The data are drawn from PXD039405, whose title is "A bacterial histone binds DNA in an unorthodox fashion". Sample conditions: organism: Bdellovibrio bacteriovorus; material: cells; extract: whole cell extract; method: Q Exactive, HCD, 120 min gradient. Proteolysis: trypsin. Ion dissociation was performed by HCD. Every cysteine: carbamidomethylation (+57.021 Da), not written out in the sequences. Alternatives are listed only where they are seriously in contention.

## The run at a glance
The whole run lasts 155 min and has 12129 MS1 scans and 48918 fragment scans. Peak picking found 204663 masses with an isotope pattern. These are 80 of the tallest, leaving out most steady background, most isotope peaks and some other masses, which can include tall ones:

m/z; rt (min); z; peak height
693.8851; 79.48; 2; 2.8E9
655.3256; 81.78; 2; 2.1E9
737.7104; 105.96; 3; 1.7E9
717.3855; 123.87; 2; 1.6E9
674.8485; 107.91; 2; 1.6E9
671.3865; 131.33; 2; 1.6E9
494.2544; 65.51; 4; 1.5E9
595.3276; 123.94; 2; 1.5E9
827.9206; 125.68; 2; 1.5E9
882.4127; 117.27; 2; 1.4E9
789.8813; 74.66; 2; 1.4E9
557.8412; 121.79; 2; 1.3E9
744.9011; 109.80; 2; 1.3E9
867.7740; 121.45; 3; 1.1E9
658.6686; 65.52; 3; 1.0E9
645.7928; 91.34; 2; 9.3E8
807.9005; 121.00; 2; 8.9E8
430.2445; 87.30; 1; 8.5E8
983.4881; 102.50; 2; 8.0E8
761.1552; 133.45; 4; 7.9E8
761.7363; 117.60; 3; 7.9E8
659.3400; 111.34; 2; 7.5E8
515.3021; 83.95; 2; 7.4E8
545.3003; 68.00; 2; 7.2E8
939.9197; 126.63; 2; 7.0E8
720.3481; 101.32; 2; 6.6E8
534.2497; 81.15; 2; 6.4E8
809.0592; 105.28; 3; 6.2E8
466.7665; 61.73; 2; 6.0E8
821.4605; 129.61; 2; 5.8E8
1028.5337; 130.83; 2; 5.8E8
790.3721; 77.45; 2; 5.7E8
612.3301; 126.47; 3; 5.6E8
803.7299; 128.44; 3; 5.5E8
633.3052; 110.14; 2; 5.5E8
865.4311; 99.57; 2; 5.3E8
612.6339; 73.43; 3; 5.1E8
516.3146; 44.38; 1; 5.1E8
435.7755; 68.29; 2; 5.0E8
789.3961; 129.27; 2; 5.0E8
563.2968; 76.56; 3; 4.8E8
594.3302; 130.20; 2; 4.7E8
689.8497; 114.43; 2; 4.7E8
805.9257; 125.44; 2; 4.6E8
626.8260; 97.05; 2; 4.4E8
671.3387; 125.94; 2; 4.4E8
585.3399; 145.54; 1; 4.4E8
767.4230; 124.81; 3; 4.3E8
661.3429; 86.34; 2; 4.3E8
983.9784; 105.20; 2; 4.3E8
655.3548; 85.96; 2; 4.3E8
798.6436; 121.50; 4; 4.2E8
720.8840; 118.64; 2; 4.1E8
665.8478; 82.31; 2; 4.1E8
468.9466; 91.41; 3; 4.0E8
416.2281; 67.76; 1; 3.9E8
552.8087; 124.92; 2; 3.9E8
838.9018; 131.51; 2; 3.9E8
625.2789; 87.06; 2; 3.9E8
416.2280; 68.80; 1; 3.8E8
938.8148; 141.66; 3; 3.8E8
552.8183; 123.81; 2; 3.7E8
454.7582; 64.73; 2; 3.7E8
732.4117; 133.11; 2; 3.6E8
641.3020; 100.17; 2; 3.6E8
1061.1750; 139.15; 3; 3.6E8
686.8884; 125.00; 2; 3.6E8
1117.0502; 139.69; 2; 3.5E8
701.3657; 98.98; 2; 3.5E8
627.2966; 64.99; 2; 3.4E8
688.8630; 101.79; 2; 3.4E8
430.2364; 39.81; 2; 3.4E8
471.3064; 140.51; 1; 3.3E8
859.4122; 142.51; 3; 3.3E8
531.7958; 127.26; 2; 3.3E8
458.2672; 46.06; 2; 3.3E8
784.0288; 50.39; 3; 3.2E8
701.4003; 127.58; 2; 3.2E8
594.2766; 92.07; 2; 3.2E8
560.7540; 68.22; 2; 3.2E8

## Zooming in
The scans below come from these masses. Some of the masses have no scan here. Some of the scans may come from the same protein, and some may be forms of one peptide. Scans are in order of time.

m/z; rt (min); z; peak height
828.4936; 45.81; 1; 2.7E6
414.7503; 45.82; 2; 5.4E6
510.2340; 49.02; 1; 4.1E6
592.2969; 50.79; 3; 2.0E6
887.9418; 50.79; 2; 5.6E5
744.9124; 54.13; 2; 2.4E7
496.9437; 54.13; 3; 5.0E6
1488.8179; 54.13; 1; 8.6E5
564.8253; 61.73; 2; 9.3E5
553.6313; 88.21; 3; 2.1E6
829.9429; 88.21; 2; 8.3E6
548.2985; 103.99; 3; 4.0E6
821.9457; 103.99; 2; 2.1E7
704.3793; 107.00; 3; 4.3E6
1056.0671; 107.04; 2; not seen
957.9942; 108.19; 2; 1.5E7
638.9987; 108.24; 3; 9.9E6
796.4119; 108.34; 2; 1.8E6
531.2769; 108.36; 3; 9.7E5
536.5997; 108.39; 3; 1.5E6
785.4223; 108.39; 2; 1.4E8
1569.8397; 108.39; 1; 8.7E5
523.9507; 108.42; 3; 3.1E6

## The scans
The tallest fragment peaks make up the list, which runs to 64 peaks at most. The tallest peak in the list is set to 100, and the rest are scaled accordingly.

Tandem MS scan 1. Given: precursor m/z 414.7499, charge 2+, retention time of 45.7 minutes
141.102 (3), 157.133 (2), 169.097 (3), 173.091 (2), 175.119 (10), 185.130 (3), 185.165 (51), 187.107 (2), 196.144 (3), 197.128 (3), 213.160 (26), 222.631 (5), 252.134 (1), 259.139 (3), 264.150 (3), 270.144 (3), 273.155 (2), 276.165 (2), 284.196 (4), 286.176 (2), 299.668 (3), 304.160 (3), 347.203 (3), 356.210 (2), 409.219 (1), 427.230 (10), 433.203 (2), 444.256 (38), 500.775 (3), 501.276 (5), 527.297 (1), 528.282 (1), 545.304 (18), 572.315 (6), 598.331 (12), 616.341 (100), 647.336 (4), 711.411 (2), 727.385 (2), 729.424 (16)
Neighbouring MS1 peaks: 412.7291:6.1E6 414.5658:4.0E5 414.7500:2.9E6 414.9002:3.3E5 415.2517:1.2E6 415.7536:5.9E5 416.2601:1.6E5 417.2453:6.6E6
Marked peaks:
175.119  y1
276.165  y2
347.203  y3
444.256  y4
222.631  y4++
545.304  y5
273.155  y5++
616.341  y6
729.424  y7
213.160  b2
284.196  b3
259.139  y2-NH3
427.230  y4-NH3
527.297  y5-H2O
528.282  y5-NH3
264.150  y5-H2O++
598.331  y6-H2O
299.668  y6-H2O++
711.411  y7-H2O
356.210  y7-H2O++
185.165  a2
141.102  internal-PA-CO
157.133  internal-LA-CO
169.097  internal-PA
173.091  internal-AT
185.130  internal-LA
252.134  internal-ATP-H2O
270.144  internal-ATP
286.176  internal-LAT
Sequences that fit: {"VLATPATR": "secure, 99%"}

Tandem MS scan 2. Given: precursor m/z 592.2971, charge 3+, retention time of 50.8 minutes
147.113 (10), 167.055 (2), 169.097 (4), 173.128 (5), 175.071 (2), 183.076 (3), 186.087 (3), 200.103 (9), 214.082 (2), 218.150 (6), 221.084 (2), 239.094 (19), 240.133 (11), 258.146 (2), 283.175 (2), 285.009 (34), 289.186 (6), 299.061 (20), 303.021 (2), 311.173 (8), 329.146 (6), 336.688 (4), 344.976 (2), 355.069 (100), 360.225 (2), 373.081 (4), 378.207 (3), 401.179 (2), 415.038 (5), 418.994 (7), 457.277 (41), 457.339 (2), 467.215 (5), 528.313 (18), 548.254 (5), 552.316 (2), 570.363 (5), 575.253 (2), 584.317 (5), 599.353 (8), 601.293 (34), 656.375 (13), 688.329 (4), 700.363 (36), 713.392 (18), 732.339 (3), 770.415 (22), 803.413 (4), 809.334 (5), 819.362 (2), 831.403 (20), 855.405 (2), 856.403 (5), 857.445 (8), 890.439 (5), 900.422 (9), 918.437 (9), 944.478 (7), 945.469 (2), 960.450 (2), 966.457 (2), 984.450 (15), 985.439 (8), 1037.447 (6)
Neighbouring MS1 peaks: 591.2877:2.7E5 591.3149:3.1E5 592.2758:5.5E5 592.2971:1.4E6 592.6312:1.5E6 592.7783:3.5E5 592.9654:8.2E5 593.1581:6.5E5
Marked peaks:
147.113  y1
218.150  y2
289.186  y3
360.225  y4
457.277  y5
528.313  y6
599.353  y7
656.375  y8
713.392  y9
770.415  y10
857.445  y11
944.478  y12
601.293  b5
700.363  b6
831.403  b7
918.437  b8
900.422  b8-H2O
173.128  a2
803.413  a7
890.439  a8
169.097  internal-AP
175.071  internal-SS
186.087  internal-GGA
200.103  internal-GAA
240.133  internal-AAP
311.173  internal-AAPA
401.179  internal-RED
Sequences that fit: {"VTREDVMSSGGGAAPAAAK": "secure, 99%"}

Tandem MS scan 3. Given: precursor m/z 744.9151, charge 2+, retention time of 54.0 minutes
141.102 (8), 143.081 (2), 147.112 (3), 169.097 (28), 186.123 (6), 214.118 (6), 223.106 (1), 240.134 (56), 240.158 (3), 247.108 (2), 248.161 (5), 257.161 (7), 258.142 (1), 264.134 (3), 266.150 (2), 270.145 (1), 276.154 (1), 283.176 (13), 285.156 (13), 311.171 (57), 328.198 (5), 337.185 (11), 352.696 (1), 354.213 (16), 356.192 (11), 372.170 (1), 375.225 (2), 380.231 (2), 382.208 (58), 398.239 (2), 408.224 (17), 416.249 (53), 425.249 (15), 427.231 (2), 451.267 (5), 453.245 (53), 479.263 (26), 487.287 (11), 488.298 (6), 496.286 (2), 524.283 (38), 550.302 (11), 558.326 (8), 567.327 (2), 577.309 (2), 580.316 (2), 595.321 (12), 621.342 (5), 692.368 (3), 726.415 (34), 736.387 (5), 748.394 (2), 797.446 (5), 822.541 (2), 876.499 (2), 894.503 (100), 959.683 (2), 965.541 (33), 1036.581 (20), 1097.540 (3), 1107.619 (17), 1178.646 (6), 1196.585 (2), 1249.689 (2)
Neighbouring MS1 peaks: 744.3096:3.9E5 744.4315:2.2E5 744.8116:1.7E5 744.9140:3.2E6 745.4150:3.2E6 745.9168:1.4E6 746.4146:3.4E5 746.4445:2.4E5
Marked peaks:
147.112  y1
248.161  y2
416.249  y4
487.287  y5
558.326  y6
726.415  y8
797.446  y9
894.503  y10
965.541  y11
1036.581  y12
1107.619  y13
1178.646  y14
1249.689  y15
143.081  b2
240.134  b3
311.171  b4
382.208  b5
453.245  b6
524.283  b7
595.321  b8
692.368  b9
398.239  y4-H2O
876.499  y10-H2O
577.309  b8-H2O
283.176  a4
354.213  a5
425.249  a6
496.286  a7
567.327  a8
141.102  internal-AP-CO
169.097  internal-AP
214.118  internal-AAA
266.150  internal-PAP
270.145  internal-PAT
285.156  internal-AAAA
337.185  internal-APAP
408.224  internal-PAPAA
479.263  internal-PAPAAA
Sequences that fit: {"AAPAAAAAPAPAAAPATK": "secure, 99%"}

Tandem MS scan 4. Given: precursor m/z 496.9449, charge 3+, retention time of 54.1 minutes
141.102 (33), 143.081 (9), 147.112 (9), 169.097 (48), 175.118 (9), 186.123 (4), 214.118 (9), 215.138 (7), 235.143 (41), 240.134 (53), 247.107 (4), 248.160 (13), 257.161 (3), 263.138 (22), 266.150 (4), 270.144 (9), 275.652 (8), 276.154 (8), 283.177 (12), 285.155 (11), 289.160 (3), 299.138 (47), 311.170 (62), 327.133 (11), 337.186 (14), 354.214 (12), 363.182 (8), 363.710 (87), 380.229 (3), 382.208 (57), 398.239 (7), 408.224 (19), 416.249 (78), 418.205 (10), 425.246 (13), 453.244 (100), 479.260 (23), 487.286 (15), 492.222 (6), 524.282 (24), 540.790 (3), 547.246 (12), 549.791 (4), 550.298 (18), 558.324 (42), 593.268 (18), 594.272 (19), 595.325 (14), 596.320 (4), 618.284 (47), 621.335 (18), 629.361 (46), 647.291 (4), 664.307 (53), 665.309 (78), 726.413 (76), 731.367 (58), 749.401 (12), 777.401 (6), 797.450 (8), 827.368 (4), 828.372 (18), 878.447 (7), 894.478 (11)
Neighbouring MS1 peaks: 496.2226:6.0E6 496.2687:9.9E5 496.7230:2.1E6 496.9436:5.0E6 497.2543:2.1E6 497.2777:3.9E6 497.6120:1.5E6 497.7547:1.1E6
Same neutral mass as scan 3, in a different charge state and at about the same time. Recurring here: scan 3's b7, y1, y2, y4, y5, y6, y8 and y9.
Marked peaks:
147.112  y1
248.160  y2
416.249  y4
487.286  y5
558.324  y6
629.361  y7
726.413  y8
363.710  y8++
797.450  y9
143.081  b2
240.134  b3
311.170  b4
382.208  b5
453.244  b6
524.282  b7
398.239  y4-H2O
235.143  y5-H2O++
283.177  a4
354.214  a5
425.246  a6
141.102  internal-AP-CO
169.097  internal-AP
214.118  internal-AAA
266.150  internal-PAP
270.144  internal-PAT
285.155  internal-AAAA
337.186  internal-APAP
408.224  internal-PAPAA
479.260  internal-PAPAAA
Sequences that fit: {"AAPAAAAAPAPAAAPATK": "secure, 99%"}
Looks chimeric with: YYATEMGR [z=2] - y1 175.118, b2 327.133, y3 363.182, y4 492.222, y5 593.268, y6 664.307, y7 827.368

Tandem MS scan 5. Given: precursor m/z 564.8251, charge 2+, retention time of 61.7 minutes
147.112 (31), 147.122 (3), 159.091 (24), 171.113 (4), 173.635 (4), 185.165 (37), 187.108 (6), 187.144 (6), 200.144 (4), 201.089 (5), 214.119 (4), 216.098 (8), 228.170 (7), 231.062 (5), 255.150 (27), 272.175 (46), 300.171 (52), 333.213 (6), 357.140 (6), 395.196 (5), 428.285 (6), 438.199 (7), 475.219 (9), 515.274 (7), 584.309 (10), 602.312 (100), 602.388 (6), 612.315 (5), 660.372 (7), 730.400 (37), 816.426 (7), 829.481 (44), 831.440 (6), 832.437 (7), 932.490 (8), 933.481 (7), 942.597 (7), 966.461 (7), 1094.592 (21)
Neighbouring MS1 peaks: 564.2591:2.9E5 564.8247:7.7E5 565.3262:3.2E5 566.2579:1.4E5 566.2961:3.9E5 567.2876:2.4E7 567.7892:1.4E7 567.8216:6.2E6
Marked peaks:
147.112  y1
333.213  y3
602.312  y6
730.400  y7
829.481  y8
300.171  b2
228.170  y2-H2O
584.309  y6-H2O
272.175  a2
187.108  internal-SV
357.140  internal-PGDS
159.091  imm. W
Sequences that fit: {"WLVKPGDSVK": "secure, 99%"}

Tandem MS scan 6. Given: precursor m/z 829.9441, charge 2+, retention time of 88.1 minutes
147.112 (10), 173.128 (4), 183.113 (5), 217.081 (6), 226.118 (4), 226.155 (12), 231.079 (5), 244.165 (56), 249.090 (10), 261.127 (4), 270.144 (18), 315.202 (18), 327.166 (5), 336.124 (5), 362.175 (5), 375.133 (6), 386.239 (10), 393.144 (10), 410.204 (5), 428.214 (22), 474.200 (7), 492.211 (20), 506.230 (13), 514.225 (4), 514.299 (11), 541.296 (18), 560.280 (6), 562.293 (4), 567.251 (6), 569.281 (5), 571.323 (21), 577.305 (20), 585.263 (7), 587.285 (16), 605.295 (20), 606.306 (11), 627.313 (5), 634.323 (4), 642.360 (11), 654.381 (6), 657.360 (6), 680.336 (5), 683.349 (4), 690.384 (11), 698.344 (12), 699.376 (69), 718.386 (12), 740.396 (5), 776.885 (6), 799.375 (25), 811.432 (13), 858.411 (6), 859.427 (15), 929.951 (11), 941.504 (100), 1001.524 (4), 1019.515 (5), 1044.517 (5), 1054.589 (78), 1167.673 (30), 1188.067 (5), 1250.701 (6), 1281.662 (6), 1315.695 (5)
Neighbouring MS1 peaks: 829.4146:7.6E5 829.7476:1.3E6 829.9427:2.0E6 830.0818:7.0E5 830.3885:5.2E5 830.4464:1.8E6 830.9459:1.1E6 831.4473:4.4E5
Marked peaks:
147.112  y1
244.165  y2
315.202  y3
386.239  y4
514.299  y6
571.323  y7
642.360  y8
699.376  y9
941.504  y11
1054.589  y12
1167.673  y13
492.211  b5
605.295  b6
718.386  b7
226.155  y2-H2O
1250.701  y14-CH4SO
226.118  b3-H2O
327.166  b4-H2O
428.214  b5-CH4SO
474.200  b5-H2O
541.296  b6-CH4SO
587.285  b6-H2O
654.381  b7-CH4SO
577.305  a6
690.384  a7
231.079  internal-TM(+15.99)-H2O
249.090  internal-TM(+15.99)
261.127  internal-M(+15.99)I
336.124  internal-STM(+15.99)
362.175  internal-TM(+15.99)I
393.144  internal-GSTM(+15.99)
Sequences that fit: {"VGSTM(+15.99)IILEGAGGAAAPK": "secure, 99%"}

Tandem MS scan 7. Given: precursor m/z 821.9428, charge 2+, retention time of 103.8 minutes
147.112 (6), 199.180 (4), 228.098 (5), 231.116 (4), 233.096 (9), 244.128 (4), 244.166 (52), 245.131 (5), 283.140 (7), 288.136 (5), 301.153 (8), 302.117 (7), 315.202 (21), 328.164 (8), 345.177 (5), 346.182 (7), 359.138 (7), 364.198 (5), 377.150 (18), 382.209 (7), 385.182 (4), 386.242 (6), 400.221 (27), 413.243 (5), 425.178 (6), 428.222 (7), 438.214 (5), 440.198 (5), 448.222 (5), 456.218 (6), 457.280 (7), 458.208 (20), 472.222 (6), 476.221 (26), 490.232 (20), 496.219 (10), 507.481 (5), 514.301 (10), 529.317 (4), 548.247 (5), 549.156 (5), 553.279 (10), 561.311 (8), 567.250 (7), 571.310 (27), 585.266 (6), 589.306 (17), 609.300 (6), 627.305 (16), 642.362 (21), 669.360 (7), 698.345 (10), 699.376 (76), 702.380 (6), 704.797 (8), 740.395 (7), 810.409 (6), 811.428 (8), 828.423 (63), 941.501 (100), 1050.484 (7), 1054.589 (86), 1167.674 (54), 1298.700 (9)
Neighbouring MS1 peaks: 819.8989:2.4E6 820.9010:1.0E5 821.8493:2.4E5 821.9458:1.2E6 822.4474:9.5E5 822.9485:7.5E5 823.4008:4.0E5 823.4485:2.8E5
Relative to scan 6, the neutral mass is about 16.00 Da lighter. Shared peaks include that scan's y4, y6, y7, y8, y9, y11, y12 and y13. Moved by the same mass: that scan's b5 to 476.221, b6 to 589.306, b7 to 702.380.
Marked peaks:
147.112  y1
244.166  y2
315.202  y3
386.242  y4
457.280  y5
514.301  y6
571.310  y7
642.362  y8
699.376  y9
828.423  y10
941.501  y11
1054.589  y12
1167.674  y13
1298.700  y14
244.128  b3
345.177  b4
476.221  b5
589.306  b6
702.380  b7
810.409  y10-H2O
458.208  b5-H2O
448.222  a5
233.096  internal-TM
245.131  internal-MI
346.182  internal-TMI
377.150  internal-GSTM
Sequences that fit: {"VGSTMIILEGAGGAAAPK": "secure, 99%"}

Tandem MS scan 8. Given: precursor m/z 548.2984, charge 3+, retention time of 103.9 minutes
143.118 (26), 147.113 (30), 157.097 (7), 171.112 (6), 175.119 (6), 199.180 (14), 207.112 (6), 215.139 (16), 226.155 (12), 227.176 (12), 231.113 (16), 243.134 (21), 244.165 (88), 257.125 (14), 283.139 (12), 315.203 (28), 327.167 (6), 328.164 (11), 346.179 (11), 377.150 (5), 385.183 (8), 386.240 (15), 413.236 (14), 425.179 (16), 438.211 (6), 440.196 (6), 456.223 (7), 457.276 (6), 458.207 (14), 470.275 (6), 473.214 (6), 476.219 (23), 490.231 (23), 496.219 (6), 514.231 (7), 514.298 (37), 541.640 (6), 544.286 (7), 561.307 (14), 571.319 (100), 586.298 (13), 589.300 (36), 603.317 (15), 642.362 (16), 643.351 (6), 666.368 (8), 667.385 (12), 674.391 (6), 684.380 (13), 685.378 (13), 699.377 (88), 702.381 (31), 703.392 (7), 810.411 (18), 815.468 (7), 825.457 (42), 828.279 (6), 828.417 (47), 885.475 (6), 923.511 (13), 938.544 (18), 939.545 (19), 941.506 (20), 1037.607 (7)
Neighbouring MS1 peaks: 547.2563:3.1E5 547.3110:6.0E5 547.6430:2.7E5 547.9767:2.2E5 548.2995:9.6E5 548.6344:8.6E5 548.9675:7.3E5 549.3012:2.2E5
The same neutral mass as scan 7, at another charge and at about the same time. The peaks in common include scan 7's y4, y5, y6, y7, y8, y9, y10 and y11.
Marked peaks:
147.113  y1
244.165  y2
315.203  y3
386.240  y4
457.276  y5
514.298  y6
571.319  y7
642.362  y8
699.377  y9
828.417  y10
941.506  y11
157.097  b2
476.219  b5
589.300  b6
702.381  b7
815.468  b8
226.155  y2-H2O
810.411  y10-H2O
327.167  b4-H2O
458.207  b5-H2O
684.380  b7-H2O
561.307  a6
674.391  a7
199.180  internal-II-CO
215.139  internal-LE-CO
227.176  internal-II
243.134  internal-LE
257.125  internal-AGGA
346.179  internal-TMI
377.150  internal-GSTM
413.236  internal-ILEG
Sequences that fit: {"VGSTMIILEGAGGAAAPK": "secure, 99%"}

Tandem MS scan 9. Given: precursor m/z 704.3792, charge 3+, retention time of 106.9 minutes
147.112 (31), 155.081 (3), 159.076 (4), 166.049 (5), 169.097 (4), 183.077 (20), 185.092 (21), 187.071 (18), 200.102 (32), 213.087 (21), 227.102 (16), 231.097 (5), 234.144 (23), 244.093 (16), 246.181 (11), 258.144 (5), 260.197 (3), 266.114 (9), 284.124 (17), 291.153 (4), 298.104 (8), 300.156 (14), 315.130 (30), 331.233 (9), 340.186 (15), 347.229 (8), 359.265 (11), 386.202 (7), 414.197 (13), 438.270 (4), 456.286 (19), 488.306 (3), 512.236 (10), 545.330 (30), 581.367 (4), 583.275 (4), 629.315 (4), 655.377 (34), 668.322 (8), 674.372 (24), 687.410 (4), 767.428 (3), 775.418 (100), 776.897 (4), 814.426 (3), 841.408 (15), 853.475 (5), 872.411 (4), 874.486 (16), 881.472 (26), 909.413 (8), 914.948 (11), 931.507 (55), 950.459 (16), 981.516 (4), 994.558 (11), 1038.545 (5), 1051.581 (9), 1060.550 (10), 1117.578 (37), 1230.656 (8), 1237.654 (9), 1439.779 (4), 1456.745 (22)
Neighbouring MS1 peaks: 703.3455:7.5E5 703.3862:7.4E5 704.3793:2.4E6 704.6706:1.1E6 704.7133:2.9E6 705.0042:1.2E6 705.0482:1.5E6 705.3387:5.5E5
Marked peaks:
147.112  y1
246.181  y2
359.265  y3
488.306  y4
545.330  y5
674.372  y6
775.418  y7
874.486  y8
931.507  y9
1060.550  y10
1117.578  y11
1230.656  y12
1456.745  y14
200.102  b2
315.130  b3
414.197  b4
655.377  b6
881.472  b8
994.558  b9
1051.581  b10
183.077  b2-NH3
298.104  b3-NH3
386.202  a4
853.475  a8
159.076  internal-GE-CO
187.071  internal-GE
213.087  internal-TE-H2O
227.102  internal-PE
231.097  internal-TE
244.093  internal-QD
258.144  internal-GVT
300.156  internal-ELG
340.186  internal-LPE
583.275  internal-PELGEG
Sequences that fit: {"AQDVKLPELGEGVTEGELVK": "secure, 99%"}

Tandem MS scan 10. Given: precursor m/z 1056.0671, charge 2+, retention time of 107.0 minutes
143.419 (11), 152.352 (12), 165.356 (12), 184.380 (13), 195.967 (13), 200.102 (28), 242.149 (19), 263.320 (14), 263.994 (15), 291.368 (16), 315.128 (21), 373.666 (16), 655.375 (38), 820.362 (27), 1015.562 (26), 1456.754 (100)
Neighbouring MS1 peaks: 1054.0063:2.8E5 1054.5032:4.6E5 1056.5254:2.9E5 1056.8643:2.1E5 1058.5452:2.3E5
Same neutral mass as scan 9, in a different charge state and at about the same time. Recurring here: that scan's b2, b3, b6 and y14.
Marked peaks:
1456.754  y14
200.102  b2
315.128  b3
655.375  b6
Sequences that fit: {"AQDVKLPELGEGVTEGELVK": "uncertain, 60%"}

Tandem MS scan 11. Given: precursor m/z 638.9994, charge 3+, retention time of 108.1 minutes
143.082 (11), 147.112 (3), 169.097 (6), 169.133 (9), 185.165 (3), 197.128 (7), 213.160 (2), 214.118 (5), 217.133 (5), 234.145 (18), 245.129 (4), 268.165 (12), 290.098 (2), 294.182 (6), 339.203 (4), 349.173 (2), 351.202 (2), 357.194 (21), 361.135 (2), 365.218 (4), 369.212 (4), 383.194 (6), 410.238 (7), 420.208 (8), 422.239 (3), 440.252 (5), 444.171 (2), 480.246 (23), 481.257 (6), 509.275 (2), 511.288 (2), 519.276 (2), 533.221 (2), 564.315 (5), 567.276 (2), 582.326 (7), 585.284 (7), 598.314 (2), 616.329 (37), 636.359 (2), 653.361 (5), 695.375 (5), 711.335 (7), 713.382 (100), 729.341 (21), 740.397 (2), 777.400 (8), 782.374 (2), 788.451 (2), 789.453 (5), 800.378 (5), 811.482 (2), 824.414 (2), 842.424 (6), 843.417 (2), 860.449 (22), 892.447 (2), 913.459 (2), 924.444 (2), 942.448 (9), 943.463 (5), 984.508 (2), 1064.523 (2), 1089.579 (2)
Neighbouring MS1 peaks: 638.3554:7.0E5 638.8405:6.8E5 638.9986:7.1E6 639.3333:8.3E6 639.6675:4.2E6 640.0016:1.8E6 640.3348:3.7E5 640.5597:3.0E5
Marked peaks:
147.112  y1
234.145  y2
349.173  y3
420.208  y4
519.276  y5
616.329  y6
713.382  y7
357.194  y7++
860.449  y8
143.082  b2
214.118  b3
410.238  b5
582.326  b7
653.361  b8
740.397  b9
942.448  b11
598.314  y6-H2O
695.375  y7-H2O
843.417  y8-NH3
842.424  y17-H2O++
564.315  b7-H2O
924.444  b11-H2O
169.097  internal-AP
169.133  internal-PV-CO
197.128  internal-PV
217.133  internal-FP-CO
245.129  internal-FP
268.165  internal-APV
290.098  internal-SSD
294.182  internal-PPV
339.203  internal-AAPV
361.135  internal-ASSD
365.218  internal-PPVA
369.212  internal-PVAT
383.194  internal-PVAD
440.252  internal-PVATA
480.246  internal-PPVAD
567.276  internal-PPVADS
Sequences that fit: {"AAAPVATASSDIFPPVADSK": "secure, 99%"}

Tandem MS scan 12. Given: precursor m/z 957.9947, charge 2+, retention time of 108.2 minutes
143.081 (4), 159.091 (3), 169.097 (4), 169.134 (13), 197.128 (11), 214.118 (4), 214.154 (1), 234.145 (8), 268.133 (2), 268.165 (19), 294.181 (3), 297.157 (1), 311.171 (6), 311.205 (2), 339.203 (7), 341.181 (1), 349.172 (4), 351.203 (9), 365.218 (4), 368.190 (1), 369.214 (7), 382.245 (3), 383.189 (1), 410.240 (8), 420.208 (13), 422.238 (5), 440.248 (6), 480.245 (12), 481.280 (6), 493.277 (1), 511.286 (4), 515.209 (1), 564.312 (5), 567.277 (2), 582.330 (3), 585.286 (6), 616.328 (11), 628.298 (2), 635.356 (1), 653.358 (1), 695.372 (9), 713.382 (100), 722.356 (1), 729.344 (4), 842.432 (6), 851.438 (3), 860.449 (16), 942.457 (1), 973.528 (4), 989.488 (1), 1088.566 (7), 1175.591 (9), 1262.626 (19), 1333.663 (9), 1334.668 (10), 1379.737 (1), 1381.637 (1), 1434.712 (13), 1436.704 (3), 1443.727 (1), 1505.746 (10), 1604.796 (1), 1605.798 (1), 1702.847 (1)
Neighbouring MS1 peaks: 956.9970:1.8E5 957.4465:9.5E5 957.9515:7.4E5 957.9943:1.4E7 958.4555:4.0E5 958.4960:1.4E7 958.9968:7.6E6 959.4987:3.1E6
Same neutral mass as scan 11, at another charge and at about the same time. Shared peaks include scan 11's b8, b11, y2, y3, y4, y6, y7 and y8.
Marked peaks:
234.145  y2
349.172  y3
420.208  y4
616.328  y6
713.382  y7
860.449  y8
973.528  y9
1088.566  y10
1175.591  y11
1262.626  y12
1333.663  y13
1434.712  y14
1505.746  y15
851.438  y17++
143.081  b2
214.118  b3
311.171  b4
410.240  b5
481.280  b6
582.330  b7
653.358  b8
942.457  b11
695.372  y7-H2O
842.432  y8-H2O
564.312  b7-H2O
635.356  b8-H2O
382.245  a5
169.097  internal-AP
169.134  internal-PV-CO
197.128  internal-PV
268.165  internal-APV
294.181  internal-PPV
339.203  internal-AAPV
365.218  internal-PPVA
369.214  internal-PVAT
383.189  internal-PVAD
440.248  internal-PVATA
480.245  internal-PPVAD
567.277  internal-PPVADS
1334.668  y13 isotope
Sequences that fit: {"AAAPVATASSDIFPPVADSK": "secure, 99%"}

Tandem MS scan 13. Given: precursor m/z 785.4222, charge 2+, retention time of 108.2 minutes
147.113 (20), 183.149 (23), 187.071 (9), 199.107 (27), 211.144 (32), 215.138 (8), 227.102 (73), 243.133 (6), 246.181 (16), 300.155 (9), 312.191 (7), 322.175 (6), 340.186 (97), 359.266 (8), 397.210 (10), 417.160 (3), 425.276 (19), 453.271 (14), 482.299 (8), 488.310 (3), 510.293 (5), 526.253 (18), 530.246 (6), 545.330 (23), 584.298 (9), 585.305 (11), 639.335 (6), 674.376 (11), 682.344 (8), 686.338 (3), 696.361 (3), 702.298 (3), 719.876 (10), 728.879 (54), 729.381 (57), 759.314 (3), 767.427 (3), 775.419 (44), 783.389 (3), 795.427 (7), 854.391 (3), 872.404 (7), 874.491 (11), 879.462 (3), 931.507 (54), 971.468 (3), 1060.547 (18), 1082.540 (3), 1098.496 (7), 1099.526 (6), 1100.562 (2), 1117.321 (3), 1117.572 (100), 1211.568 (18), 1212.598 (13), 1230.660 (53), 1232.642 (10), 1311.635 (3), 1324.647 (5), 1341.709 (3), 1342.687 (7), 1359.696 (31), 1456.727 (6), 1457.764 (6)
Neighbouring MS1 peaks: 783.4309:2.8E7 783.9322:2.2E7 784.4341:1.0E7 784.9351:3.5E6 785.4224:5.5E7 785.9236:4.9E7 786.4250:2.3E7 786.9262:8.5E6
Compared with scan 9, this peptide measures about 541.29 Da lighter. The peaks in common include that scan's y5, y6, y7, y8, y9, y10, y11 and y12. Moved by the same mass: that scan's b8 to 340.186 (b3 here), b9 to 453.271 (b4 here), b10 to 510.293 (b5 here).
Marked peaks:
147.113  y1
246.181  y2
359.266  y3
488.310  y4
545.330  y5
674.376  y6
775.419  y7
874.491  y8
931.507  y9
1060.547  y10
1117.572  y11
1230.660  y12
1359.696  y13
728.879  y14++
211.144  b2
340.186  b3
453.271  b4
510.293  b5
639.335  b6
696.361  b7
795.427  b8
1082.540  b11
1211.568  b12
1324.647  b13
1100.562  y11-NH3
1342.687  y13-NH3
719.876  y14-H2O++
322.175  b3-H2O
183.149  a2
312.191  a3
425.276  a4
482.299  a5
767.427  a8
187.071  internal-GE
199.107  internal-PE-CO
215.138  internal-EL-CO
227.102  internal-PE
243.133  internal-EL
300.155  internal-ELG
397.210  internal-PELG
417.160  internal-TEGE
526.253  internal-PELGE
729.381  y14++ isotope
Sequences that fit: {"LPELGEGVTEGELVK": "secure, 99%"}

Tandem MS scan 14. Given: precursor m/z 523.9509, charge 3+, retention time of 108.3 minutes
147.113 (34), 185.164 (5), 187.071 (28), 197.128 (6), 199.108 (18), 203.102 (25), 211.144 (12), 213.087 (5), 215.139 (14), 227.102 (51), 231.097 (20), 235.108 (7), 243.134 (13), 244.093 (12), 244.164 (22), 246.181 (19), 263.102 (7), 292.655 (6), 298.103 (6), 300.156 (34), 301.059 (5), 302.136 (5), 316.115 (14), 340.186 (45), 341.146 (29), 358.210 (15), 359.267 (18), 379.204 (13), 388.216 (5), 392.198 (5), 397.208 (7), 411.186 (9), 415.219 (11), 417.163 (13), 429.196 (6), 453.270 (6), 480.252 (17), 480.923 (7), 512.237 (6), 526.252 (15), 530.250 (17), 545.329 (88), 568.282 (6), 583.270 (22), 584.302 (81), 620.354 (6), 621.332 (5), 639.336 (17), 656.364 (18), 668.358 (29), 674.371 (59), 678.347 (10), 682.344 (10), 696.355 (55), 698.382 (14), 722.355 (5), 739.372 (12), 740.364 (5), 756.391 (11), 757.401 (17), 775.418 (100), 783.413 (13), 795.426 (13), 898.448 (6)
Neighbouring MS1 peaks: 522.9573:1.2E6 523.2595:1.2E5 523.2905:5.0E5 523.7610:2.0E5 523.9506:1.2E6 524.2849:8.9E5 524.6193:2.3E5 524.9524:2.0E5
Same neutral mass as scan 13, at another charge and at about the same time. The peaks in common include that scan's b7, b8, y1, y2, y3, y5, y6 and y7.
Marked peaks:
147.113  y1
246.181  y2
359.267  y3
545.329  y5
674.371  y6
775.418  y7
388.216  y7++
211.144  b2
340.186  b3
453.270  b4
639.336  b6
696.355  b7
795.426  b8
656.364  y6-H2O
757.401  y7-H2O
379.204  y7-H2O++
678.347  b7-H2O
668.358  a7
187.071  internal-GE
199.108  internal-PE-CO
203.102  internal-TE-CO
213.087  internal-TE-H2O
215.139  internal-EL-CO
227.102  internal-PE
231.097  internal-TE
243.134  internal-EL
244.093  internal-GEG
298.103  internal-EGE-H2O
300.156  internal-ELG
316.115  internal-EGE
397.208  internal-PELG
417.163  internal-TEGE
429.196  internal-ELGE
526.252  internal-PELGE
583.270  internal-PELGEG
Sequences that fit: {"LPELGEGVTEGELVK": "secure, 99%"}

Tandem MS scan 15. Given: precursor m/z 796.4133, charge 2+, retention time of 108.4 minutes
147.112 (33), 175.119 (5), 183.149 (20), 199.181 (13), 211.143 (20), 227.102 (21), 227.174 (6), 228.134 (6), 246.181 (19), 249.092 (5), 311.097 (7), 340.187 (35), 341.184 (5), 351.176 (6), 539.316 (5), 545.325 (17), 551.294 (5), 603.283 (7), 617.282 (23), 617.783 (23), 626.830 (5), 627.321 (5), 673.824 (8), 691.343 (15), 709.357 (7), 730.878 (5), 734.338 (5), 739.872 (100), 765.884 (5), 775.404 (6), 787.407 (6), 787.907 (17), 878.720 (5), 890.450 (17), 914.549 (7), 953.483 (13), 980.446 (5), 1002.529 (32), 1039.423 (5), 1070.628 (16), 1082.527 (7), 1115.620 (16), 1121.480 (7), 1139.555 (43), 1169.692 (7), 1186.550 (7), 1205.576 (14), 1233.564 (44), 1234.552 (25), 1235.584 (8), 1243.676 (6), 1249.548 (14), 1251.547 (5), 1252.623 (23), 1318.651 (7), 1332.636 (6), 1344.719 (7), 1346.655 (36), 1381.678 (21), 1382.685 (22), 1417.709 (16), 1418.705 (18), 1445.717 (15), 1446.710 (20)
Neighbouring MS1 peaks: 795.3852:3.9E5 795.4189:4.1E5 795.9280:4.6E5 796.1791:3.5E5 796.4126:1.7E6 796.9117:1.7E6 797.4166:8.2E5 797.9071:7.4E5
Relative to scan 14, this peptide measures about 21.98 Da heavier. Recurring here: that scan's b2, b3, y1, y2, y5 and y7.
Marked peaks:
147.112  y1
246.181  y2
545.325  y5
775.404  y7
1082.527  y10
1139.555  y11
1252.623  y12
626.830  y12++
1381.678  y13
691.343  y13++
739.872  y14++
211.143  b2
340.187  b3
1233.564  b12
1346.655  b13
1445.717  b14
730.878  y14-H2O++
183.149  a2
1318.651  a13
1417.709  a14
787.407  p-H2O++
787.907  p-NH3++
227.102  internal-PE
1382.685  y13 isotope
1418.705  a14 isotope
1446.710  b14 isotope
Sequences that fit: {"LPELGEGVTEGELVK and a sodium ion in place of a proton (+21.982 Da), position not fixed by the fragments": "probable, 90%"}

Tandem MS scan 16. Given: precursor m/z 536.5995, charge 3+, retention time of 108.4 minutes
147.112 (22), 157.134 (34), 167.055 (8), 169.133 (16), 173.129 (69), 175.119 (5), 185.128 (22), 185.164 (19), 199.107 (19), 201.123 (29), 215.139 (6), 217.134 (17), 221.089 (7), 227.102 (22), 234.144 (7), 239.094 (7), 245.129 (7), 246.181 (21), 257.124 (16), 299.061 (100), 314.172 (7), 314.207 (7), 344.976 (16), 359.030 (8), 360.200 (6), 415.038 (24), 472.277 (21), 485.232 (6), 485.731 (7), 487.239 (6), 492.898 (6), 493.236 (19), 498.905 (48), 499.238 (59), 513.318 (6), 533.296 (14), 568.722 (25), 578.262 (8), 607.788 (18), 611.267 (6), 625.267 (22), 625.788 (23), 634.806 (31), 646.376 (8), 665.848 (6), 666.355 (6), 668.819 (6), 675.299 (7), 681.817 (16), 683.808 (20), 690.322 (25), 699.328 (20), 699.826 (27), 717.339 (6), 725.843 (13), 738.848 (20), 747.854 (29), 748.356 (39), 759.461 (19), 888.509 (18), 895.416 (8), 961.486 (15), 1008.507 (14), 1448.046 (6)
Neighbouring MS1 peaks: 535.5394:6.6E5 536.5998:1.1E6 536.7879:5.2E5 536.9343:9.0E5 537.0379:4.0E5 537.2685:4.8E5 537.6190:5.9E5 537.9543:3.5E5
Compared with scan 13, this peptide measures about 37.95 Da heavier. Recurring here: that scan's y1 and y2. Moved by the same mass, divided by the ion's charge: scan 13's y14++ to 747.854.
Marked peaks:
147.112  y1
246.181  y2
485.232  y9++
578.262  y11++
634.806  y12++
699.328  y13++
747.854  y14++
498.905  y14+++
895.416  y8-NH3
690.322  y13-H2O++
738.848  y14-H2O++
485.731  y9++ isotope
499.238  y14+++ isotope
699.826  y13++ isotope
748.356  y14++ isotope
Sequences that fit: {"LPELGEGVTEGELVK + a calcium ion in place of two protons (+37.947 Da) (site open)": "probable, 90%"}

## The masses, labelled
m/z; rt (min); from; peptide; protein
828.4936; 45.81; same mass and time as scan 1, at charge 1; VLATPATR; pdhC
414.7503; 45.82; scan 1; VLATPATR; pdhC
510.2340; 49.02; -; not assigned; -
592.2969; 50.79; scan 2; VTREDVMSSGGGAAPAAAK; pdhC
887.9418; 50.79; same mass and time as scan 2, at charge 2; VTREDVMSSGGGAAPAAAK; pdhC
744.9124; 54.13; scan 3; AAPAAAAAPAPAAAPATK; pdhC
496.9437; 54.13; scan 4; AAPAAAAAPAPAAAPATK; pdhC
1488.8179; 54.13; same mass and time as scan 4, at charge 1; AAPAAAAAPAPAAAPATK; pdhC
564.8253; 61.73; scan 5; WLVKPGDSVK; pdhC
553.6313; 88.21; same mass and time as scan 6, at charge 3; VGSTM(+15.99)IILEGAGGAAAPK; pdhC
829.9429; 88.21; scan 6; VGSTM(+15.99)IILEGAGGAAAPK; pdhC
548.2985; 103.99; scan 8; VGSTMIILEGAGGAAAPK; pdhC
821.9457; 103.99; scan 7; VGSTMIILEGAGGAAAPK; pdhC
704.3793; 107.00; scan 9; AQDVKLPELGEGVTEGELVK; pdhC
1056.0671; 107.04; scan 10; AQDVKLPELGEGVTEGELVK (uncertain); pdhC, if the peptide is right
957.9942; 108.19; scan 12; AAAPVATASSDIFPPVADSK; pdhC
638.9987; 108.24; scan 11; AAAPVATASSDIFPPVADSK; pdhC
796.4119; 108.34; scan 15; LPELGEGVTEGELVK + a sodium ion in place of a proton (+21.982 Da) (site open); pdhC
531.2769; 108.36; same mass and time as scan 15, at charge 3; LPELGEGVTEGELVK with a sodium ion in place of a proton (+21.982 Da) (unlocalised); pdhC
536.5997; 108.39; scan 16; LPELGEGVTEGELVK with a calcium ion in place of two protons (+37.947 Da) (unlocalised); pdhC
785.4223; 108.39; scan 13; LPELGEGVTEGELVK; pdhC
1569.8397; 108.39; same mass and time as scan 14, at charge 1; LPELGEGVTEGELVK; pdhC
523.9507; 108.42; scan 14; LPELGEGVTEGELVK; pdhC

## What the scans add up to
- Scans 1, 2, 3, 4, 5, 6, 7, 8, 9, 11, 12, 13, 14, 15 and 16: 8 peptides of Dihydrolipoamide acetyltransferase component of pyruvate dehydrogenase complex (pdhC, Q6MPR6). These scans cover residues 16-30, 119-148, 186-249 and 271-289 of its 543 residues. Scan 10 may belong here too.